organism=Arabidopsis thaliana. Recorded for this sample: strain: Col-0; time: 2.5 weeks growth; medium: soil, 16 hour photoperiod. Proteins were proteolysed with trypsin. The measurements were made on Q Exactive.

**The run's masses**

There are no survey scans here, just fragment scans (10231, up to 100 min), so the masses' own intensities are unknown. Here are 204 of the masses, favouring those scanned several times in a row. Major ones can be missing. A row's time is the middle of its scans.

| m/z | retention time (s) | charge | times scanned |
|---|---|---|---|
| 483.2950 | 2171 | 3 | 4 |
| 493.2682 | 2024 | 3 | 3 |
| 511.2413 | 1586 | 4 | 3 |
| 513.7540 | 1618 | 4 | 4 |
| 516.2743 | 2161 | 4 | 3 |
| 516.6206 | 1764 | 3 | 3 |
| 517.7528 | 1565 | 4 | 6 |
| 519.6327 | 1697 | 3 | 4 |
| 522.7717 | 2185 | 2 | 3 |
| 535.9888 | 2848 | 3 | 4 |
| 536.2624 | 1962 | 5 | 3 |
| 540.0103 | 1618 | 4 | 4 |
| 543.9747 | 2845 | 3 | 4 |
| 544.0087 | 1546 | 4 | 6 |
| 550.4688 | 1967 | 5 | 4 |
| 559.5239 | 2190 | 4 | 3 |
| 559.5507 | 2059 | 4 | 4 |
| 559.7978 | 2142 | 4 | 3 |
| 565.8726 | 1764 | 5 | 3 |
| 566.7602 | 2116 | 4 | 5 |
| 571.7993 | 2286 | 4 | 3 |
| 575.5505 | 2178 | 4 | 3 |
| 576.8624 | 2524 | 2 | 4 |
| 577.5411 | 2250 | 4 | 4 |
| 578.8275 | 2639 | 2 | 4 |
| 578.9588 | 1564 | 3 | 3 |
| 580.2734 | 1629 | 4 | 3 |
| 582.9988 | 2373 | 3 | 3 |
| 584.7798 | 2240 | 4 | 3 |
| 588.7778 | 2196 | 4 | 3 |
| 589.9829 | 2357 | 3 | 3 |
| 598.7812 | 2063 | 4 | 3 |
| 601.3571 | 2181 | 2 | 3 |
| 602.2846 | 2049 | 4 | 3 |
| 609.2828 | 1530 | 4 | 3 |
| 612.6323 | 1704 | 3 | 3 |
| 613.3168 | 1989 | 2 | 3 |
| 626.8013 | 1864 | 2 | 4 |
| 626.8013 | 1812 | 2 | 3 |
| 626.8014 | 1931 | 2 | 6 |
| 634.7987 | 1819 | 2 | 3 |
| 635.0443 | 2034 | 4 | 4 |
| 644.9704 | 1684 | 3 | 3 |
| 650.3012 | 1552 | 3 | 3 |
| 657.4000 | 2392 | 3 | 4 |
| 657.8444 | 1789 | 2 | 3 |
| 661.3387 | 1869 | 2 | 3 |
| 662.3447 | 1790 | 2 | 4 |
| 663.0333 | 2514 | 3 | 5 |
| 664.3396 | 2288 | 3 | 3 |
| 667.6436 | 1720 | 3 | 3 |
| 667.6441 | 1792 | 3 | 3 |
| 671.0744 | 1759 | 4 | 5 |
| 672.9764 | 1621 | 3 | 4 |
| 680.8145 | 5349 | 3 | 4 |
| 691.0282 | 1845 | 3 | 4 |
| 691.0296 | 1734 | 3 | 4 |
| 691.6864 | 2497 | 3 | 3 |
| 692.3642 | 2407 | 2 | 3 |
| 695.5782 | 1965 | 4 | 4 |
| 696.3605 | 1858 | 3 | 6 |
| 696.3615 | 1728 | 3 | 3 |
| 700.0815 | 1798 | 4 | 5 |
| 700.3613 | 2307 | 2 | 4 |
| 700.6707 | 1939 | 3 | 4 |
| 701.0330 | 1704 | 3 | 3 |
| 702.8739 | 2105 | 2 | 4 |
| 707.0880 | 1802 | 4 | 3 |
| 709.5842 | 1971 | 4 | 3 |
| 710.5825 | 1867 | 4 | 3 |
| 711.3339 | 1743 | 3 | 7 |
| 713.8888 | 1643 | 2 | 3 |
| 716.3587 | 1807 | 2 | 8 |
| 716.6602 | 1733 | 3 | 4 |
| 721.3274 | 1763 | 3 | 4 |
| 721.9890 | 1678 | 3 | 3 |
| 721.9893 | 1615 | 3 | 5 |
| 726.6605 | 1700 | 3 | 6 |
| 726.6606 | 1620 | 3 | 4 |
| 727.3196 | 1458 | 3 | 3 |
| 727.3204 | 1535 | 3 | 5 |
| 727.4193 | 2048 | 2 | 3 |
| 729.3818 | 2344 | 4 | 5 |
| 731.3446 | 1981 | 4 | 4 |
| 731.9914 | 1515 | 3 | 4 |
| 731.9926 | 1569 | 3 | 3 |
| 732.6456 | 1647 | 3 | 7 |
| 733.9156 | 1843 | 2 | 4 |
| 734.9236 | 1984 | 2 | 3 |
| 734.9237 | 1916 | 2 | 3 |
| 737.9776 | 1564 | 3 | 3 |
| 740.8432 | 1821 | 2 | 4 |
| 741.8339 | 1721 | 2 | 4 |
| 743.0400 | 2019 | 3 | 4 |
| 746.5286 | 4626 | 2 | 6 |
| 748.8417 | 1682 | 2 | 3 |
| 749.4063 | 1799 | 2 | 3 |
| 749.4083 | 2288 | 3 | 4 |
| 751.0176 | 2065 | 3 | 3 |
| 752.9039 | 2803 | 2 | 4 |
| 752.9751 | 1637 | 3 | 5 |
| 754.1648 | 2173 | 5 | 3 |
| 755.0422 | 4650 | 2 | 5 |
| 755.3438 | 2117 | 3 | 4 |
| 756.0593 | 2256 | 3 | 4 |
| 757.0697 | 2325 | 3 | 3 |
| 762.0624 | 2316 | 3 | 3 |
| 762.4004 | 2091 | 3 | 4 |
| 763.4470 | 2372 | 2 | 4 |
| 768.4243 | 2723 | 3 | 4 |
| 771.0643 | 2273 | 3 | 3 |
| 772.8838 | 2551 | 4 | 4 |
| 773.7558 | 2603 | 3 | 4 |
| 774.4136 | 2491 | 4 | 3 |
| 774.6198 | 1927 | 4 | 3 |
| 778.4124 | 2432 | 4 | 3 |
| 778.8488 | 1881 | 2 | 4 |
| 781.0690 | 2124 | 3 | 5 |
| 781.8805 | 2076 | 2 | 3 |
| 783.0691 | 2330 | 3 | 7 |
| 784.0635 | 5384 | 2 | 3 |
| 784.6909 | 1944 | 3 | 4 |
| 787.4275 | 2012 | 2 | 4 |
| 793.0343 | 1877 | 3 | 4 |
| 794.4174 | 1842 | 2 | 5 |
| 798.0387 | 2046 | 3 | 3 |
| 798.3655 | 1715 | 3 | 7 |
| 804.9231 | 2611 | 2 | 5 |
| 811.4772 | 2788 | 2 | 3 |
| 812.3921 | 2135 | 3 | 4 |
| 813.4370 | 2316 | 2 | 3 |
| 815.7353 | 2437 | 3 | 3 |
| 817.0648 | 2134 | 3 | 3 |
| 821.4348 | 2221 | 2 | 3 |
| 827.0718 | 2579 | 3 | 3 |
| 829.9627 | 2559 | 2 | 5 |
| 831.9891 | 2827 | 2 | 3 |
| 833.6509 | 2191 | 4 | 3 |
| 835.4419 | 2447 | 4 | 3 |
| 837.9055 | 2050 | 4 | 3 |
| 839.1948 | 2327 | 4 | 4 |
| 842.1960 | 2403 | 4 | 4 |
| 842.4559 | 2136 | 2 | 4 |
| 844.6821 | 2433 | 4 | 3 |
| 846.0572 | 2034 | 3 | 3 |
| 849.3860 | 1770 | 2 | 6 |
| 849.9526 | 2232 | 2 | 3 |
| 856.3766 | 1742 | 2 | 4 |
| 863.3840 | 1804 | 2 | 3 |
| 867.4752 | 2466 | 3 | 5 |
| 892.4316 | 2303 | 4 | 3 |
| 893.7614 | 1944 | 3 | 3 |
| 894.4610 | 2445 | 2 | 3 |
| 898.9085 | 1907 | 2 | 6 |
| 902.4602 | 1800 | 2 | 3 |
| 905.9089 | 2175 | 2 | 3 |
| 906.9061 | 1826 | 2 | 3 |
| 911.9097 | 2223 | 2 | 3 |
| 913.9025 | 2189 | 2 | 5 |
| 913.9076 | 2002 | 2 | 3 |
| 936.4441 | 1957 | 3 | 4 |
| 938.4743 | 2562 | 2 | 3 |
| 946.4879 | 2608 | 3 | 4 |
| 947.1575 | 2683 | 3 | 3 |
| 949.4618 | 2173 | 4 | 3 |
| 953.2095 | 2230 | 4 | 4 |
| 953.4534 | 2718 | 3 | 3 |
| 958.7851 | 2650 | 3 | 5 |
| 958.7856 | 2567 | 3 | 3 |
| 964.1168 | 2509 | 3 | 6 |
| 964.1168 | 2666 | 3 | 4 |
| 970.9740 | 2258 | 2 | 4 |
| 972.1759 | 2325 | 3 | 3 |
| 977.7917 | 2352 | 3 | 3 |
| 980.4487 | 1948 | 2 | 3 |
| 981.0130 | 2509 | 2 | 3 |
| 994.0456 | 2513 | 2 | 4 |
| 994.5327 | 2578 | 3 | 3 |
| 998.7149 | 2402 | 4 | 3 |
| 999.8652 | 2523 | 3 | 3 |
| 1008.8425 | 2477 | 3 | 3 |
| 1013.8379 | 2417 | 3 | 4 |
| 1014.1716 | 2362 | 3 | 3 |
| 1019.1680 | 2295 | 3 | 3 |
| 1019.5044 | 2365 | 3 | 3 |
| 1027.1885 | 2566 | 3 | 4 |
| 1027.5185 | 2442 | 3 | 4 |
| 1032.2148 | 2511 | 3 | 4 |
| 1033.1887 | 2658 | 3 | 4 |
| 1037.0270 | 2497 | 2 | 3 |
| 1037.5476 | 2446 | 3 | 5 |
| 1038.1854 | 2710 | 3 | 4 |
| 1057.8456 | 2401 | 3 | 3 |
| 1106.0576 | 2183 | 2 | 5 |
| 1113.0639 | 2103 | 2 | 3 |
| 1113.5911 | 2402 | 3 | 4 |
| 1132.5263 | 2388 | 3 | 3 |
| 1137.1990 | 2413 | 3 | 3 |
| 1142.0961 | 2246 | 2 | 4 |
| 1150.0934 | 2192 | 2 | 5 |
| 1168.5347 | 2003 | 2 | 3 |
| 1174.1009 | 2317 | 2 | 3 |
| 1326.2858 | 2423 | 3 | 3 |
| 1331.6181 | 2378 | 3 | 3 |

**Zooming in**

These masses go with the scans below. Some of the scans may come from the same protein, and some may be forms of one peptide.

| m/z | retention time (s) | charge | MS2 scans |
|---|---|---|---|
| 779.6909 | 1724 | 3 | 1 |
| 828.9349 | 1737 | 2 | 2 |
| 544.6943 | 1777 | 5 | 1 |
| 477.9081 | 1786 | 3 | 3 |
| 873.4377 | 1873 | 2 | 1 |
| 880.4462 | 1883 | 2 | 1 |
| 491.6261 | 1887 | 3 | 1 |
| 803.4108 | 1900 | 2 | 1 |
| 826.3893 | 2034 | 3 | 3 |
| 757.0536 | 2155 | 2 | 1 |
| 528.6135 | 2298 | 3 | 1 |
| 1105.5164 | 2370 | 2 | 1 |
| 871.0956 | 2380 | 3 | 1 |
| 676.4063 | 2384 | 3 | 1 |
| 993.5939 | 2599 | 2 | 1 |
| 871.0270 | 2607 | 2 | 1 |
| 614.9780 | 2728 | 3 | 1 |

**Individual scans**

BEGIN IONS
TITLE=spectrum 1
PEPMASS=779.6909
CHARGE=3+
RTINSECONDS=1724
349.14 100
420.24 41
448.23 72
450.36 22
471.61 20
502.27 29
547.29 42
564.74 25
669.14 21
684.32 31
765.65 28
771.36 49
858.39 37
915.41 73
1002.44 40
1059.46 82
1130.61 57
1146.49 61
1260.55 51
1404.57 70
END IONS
Fragment ions: y6+ (684.32), y7+ +S (771.36), y8+ +S (858.39), y9+ +G (915.41), y10+ +S (1002.44), y11+ +G (1059.46), y12+ +S (1146.49), y13+ +N (1260.55), y15+ +GS (1404.57), b4+ (448.23), b5+ +V (547.29), y12-H2O++ (564.74)
Rank 1: AYNVVVSAEGSNSGSGSSSSEAYK, probability 0.90
From: Protein PLASTID TRANSCRIPTIONALLY ACTIVE 16, chloroplastic (PTAC16, Q9STF2)

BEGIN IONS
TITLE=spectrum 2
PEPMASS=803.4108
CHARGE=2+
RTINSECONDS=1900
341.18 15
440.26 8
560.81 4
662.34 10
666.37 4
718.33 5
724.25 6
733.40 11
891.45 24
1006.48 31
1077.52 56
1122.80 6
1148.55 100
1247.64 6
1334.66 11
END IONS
Fragment ions: y6+ (662.34), y9+ +SAA (891.45), y10+ +D (1006.48), y11+ +A (1077.52), y12+ +A (1148.55), y13+ +V (1247.64), y14+ +S (1334.66), b4-H2O+ (341.18), b5-H2O+ (440.26)
Rank 1: ASLSVAADSAATESLGR, probability 0.90
From: Adenylosuccinate synthetase, chloroplastic (PURA, Q96529)

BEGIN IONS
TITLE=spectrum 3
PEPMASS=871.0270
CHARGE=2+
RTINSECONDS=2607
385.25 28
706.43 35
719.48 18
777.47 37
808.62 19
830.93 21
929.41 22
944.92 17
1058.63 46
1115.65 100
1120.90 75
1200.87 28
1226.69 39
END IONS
Fragment ions: y6+ (706.43), y7+ +A (777.47), y10+ +PLA (1058.63), y11+ +G (1115.65), b4+ (385.25), y12-NH3+ (1226.69)
Rank 1: SLLALQGPLAAPVLQHL, probability 0.90
From: Aminomethyltransferase, mitochondrial (GDCST, O65396)

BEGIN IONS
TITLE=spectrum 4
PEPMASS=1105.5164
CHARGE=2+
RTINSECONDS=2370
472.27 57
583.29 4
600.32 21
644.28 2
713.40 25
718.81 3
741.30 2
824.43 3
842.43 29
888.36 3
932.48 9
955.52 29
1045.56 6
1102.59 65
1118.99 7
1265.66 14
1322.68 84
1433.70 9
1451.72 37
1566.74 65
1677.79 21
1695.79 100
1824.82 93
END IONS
Fragment ions: y6+ (713.40), y7+ +E (842.43), y8+ +L (955.52), y9+ +F (1102.59), y10+ +Y (1265.66), y11+ +G (1322.68), y12+ +E (1451.72), y13+ +D (1566.74), y14+ +E (1695.79), y15+ +E (1824.82), b6+ (644.28), b8+ +DE (888.36), y5-NH3+ (583.29), y7-H2O+ (824.43), y12-H2O+ (1433.70), y14-H2O+ (1677.79), b7-H2O+ (741.30)
Rank 1: ASNLEEDEGYFLELQPAER, probability 0.99
From: Alternative NAD(P)H-ubiquinone oxidoreductase C1, chloroplastic/mitochondrial (NDC1, Q8GXR9)

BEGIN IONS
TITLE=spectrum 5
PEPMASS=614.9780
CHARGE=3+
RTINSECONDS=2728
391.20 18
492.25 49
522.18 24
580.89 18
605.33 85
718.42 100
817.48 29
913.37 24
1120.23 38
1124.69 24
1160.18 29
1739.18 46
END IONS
Fragment ions: y3+ +TDR (391.20), y4+ +T (492.25), y5+ +I (605.33), y6+ +L (718.42), y7+ +V (817.48), b8+ (913.37)
Rank 1: DIYDAGDYLVLITTDR, probability 0.90
From: Phosphoribosylaminoimidazole-succinocarboxamide synthase, chloroplastic (PUR7, P38025)

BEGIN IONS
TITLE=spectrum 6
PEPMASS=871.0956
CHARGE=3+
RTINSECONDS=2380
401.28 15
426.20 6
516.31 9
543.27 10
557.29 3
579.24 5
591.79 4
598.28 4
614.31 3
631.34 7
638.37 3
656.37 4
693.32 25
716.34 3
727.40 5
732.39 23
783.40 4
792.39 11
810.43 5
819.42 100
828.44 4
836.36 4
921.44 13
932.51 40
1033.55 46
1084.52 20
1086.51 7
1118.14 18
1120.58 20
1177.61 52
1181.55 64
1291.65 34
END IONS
Fragment ions: y3+ +LLR (401.28), y4+ +D (516.31), y5+ +D (631.34), y6+ +T (732.39), y7+ +S (819.42), y8+ +L (932.51), y9+ +T (1033.55), y10+ +S (1120.58), y11+ +G (1177.61), y12+ +N (1291.65), b5+ (543.27), b6+ +L (656.37), b7+ +A (727.40), b8+ +T (828.44), b10+ +EE (1086.51), y5-NH3+ (614.31), b8-H2O+ (810.43)
Rank 1: LVNDTLATEESFNGSTLSTDDLLR, probability 0.99
From: 3'(2'),5'-bisphosphate nucleotidase 1 (SAL1, Q42546)

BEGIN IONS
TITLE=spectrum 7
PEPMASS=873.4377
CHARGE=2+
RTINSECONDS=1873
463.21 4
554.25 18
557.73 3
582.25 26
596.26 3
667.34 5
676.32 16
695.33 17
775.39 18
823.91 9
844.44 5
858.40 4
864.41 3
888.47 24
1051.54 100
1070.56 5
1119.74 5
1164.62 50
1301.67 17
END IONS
Fragment ions: y4+ (463.21), y6+ +VN (676.32), y7+ +V (775.39), y8+ +L (888.47), y9+ +Y (1051.54), y10+ +I (1164.62), y11+ +H (1301.67), y14++ +TDE (823.91), b5+ (582.25), b6+ +I (695.33), b7+ +Y (858.40), b9+ +LV (1070.56), a6+ (667.34), precursor-H2O++ (864.41)
Rank 1: VTDEHIYLVVNAGC[+57.0215]R, probability 0.99
From: Aminomethyltransferase, mitochondrial (GDCST, O65396)

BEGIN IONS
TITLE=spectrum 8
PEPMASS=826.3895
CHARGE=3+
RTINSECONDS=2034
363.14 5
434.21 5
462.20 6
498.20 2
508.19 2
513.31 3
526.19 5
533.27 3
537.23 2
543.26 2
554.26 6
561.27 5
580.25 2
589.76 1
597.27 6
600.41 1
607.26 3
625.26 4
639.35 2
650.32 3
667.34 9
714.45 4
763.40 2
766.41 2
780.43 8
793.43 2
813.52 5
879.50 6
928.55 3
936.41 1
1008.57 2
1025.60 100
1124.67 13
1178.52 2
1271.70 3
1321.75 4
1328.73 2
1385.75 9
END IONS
Fragment ions: -
Rank 1: no confident match

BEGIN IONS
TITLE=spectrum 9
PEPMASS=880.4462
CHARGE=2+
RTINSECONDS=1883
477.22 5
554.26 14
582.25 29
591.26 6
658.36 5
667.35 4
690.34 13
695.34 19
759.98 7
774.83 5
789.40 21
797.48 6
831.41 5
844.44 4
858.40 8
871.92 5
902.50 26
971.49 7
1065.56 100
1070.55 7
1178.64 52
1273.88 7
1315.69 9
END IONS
Relative to scan 7, this peptide measures about 14.02 Da heavier. Recurring here: scan 7's b5+, b6+, b7+ and b9+. Shifted by that mass: that scan's y4+ to 477.22, y6+ to 690.34, y7+ to 789.40, y8+ to 902.50, y9+ to 1065.56.
Fragment ions: y4+ (477.22), y5+ +N (591.26), y6+ +V (690.34), y7+ +V (789.40), y8+ +L (902.50), y9+ +Y (1065.56), y10+ +I (1178.64), y11+ +H (1315.69), y11++ (658.36), b5+ (582.25), b6+ +I (695.34), b7+ +Y (858.40), b8+ +L (971.49), b9+ +V (1070.55), a5+ (554.26), a6+ (667.35), precursor-NH3++ (871.92)
Rank 1: VTDEHIYLVVNAGC[+57.0215]R[+14.0157], probability 0.85; alternatively something else, probability 0.15
From: Aminomethyltransferase, mitochondrial (GDCST, O65396)

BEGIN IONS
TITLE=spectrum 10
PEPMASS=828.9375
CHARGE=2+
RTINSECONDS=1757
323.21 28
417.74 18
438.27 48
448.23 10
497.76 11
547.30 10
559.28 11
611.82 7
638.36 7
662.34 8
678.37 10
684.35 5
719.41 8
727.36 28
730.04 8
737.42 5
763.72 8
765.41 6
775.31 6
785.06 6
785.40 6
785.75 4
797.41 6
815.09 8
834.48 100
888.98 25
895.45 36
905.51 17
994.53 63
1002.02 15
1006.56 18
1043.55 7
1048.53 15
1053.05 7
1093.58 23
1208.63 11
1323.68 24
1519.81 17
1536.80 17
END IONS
Fragment ions: y5+ (678.37), y7+ +VG (834.48), y7++ (417.74), y8+ +A (905.51), y9+ +T (1006.56), y10+ +S (1093.58), y10++ (547.30)
Rank 1: M[+15.9949]IFVGSTAVGKMIMR, probability 0.75; alternatively something else, probability 0.25
From: Aldehyde dehydrogenase 22A1 (ALDH22A1, Q0WSF1), if the peptide is right

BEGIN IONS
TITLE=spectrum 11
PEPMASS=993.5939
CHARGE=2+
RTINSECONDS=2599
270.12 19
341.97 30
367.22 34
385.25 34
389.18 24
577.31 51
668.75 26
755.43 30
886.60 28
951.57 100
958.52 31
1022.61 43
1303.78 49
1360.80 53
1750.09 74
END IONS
Fragment ions: y6+ (755.43), y8+ +PV (951.57), y9+ +A (1022.61), y12+ +PLA (1303.78), y13+ +G (1360.80), b4+ (385.25)
Rank 1: SLLALQGPLAAPVLQH[+15.9949]LTK, probability 0.30; alternatively SLLALQGPLAAP[+15.9949]VLQHLTK, probability 0.05; alternatively something else, probability 0.65
Same sequence; the site is what is uncertain.
From: Aminomethyltransferase, mitochondrial (GDCST, O65396), if the peptide is right

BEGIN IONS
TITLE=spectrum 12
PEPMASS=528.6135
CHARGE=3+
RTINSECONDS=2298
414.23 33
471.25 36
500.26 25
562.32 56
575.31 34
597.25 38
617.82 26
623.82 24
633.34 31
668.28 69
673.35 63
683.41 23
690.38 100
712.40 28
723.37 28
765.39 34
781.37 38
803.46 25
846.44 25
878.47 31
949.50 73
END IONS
Fragment ions: y5+ (562.32), y6+ +Q (690.38), y7+ +L (803.46), b6+ (597.25), b7+ +A (668.28), b8+ +L (781.37), y6-NH3+ (673.35)
Rank 1: SAVDSIALLQSNLTK with an aluminium ion in place of three protons (+23.958 Da) (unlocalised), probability 0.40; alternatively something else, probability 0.60
From: Alternative NAD(P)H-ubiquinone oxidoreductase C1, chloroplastic/mitochondrial (NDC1, Q8GXR9), if the peptide is right

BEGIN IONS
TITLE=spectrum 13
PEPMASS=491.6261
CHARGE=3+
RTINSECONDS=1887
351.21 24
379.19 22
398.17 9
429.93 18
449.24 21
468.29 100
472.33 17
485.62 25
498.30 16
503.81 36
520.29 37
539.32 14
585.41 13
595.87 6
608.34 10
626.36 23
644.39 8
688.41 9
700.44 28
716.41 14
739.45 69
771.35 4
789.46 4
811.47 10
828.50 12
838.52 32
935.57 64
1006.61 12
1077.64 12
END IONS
Fragment ions: y5+ (626.36), y6+ +L (739.45), y7+ +V (838.52), y8+ +P (935.57), y8++ (468.29), y9+ +A (1006.61), y9++ (503.81), y10+ +A (1077.64), y10++ (539.32), y11++ +L (595.87), y12++ +P (644.39), y12+++ (429.93), b4-NH3+ (379.19), b6-H2O+ (520.29), b8-H2O+ (716.41), precursor-H2O+++ (485.62), PVLQHL internal (688.41)
Rank 1: QGPLAAPVLQHLTK, probability 0.99
From: Aminomethyltransferase, mitochondrial (GDCST, O65396)

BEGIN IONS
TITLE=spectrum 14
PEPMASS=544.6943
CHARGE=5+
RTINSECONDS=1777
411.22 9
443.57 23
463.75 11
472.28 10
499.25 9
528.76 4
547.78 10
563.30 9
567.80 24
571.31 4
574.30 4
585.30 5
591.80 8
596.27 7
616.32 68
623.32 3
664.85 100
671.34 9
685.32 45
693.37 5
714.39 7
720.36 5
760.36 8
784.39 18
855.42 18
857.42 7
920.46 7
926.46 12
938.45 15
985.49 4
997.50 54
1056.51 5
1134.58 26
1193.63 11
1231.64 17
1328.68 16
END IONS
Fragment ions: y4+ (472.28), y8+ (938.45), y10+ +PV (1134.58), y10++ (567.80), y11+ +P (1231.64), y11++ (616.32), y11+++ (411.22), y12+ +P (1328.68), y12++ (664.85), y12+++ (443.57), y13++ +V (714.39), b7+ (685.32), b8+ +V (784.39), b9+ +A (855.42), b10+ +A (926.46), b11+ +A (997.50), b11++ (499.25), b12++ +P (547.78), b13+ +V (1193.63), y8-H2O+ (920.46), b6-H2O+ (596.27)
Rank 1: KPEDGSAVAAAPVVVPPPVEEAHPVEK, probability 0.99
From: Dehydrin ERD14 (ERD14, P42763)

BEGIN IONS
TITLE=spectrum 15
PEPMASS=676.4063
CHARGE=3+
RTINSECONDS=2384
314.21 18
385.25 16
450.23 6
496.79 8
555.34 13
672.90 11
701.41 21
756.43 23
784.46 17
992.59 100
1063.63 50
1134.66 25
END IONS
Fragment ions: y8+ (992.59), y8++ (496.79), y9+ +A (1063.63), y10+ +A (1134.66), y12++ +PL (672.90), y13++ +G (701.41), y14-H2O++ (756.43)
Rank 1: SLLALQGPLAAPVLQH[+57.0215]LTK, probability 0.30; alternatively something else, probability 0.70
From: Aminomethyltransferase, mitochondrial (GDCST, O65396), if the peptide is right

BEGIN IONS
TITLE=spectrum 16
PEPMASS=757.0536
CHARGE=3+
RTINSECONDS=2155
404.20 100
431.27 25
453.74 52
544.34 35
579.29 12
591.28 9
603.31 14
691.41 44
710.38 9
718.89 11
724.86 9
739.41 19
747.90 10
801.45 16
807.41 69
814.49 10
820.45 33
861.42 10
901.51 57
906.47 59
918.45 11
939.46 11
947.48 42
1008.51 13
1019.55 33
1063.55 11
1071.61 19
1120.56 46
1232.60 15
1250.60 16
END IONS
Fragment ions: -
Rank 1: unidentified

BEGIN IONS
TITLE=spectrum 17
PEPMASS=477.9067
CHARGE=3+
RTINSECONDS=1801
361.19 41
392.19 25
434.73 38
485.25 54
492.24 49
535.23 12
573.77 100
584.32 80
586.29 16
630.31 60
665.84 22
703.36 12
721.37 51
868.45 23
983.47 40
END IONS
Fragment ions: y5+ (485.25), y6+ +V (584.32), y7+ +H (721.37), y7++ (361.19), y8+ +F (868.45), y8++ (434.73), y9+ +D (983.47), y9++ (492.24), y10++ +Y (573.77), y11++ +L (630.31), y12++ +A (665.84), b10++ (586.29), LYD internal (392.19)
Rank 1: TALYDFHVAH[+15.9949]GGK, probability 0.65; alternatively something else, probability 0.35
From: Aminomethyltransferase, mitochondrial (GDCST, O65396), if the peptide is right

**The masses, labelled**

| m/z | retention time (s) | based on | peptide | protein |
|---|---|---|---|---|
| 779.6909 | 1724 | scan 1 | AYNVVVSAEGSNSGSGSSSSEAYK | PTAC16 |
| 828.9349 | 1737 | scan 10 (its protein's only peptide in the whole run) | M[+15.9949]IFVGSTAVGKMIMR (uncertain) | ALDH22A1, if the peptide is right (rests on one peptide) |
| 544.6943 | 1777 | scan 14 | KPEDGSAVAAAPVVVPPPVEEAHPVEK | ERD14 |
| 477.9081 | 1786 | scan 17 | TALYDFHVAH[+15.9949]GGK (uncertain) | GDCST, if the peptide is right |
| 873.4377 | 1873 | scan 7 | VTDEHIYLVVNAGC[+57.0215]R | GDCST |
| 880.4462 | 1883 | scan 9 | VTDEHIYLVVNAGC[+57.0215]R[+14.0157] | GDCST |
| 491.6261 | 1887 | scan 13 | QGPLAAPVLQHLTK | GDCST |
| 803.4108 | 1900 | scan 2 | ASLSVAADSAATESLGR | PURA |
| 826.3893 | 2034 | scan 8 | unknown | - |
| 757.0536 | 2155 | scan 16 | unknown | - |
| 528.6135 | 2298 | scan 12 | SAVDSIALLQSNLTK and an aluminium ion in place of three protons (+23.958 Da), position not fixed by the fragments (only a guess) | NDC1, if the peptide is right |
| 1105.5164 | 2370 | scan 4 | ASNLEEDEGYFLELQPAER | NDC1 |
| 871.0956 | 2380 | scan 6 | LVNDTLATEESFNGSTLSTDDLLR | SAL1 |
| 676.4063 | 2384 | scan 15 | SLLALQGPLAAPVLQH[+57.0215]LTK (only a guess) | GDCST, if the peptide is right |
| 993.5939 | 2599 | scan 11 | SLLALQGPLAAPVLQH[+15.9949]LTK (only a guess) | GDCST, if the peptide is right |
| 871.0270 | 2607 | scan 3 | SLLALQGPLAAPVLQHL | GDCST |
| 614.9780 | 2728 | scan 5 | DIYDAGDYLVLITTDR | PUR7 |

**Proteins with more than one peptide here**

- Scans 3, 7, 9 and 13: 3 peptides of Aminomethyltransferase, mitochondrial (GDCST, O65396). These scans cover residues 138-152 and 182-200 of its 408 residues. Scans 11, 15 and 17 may belong here too.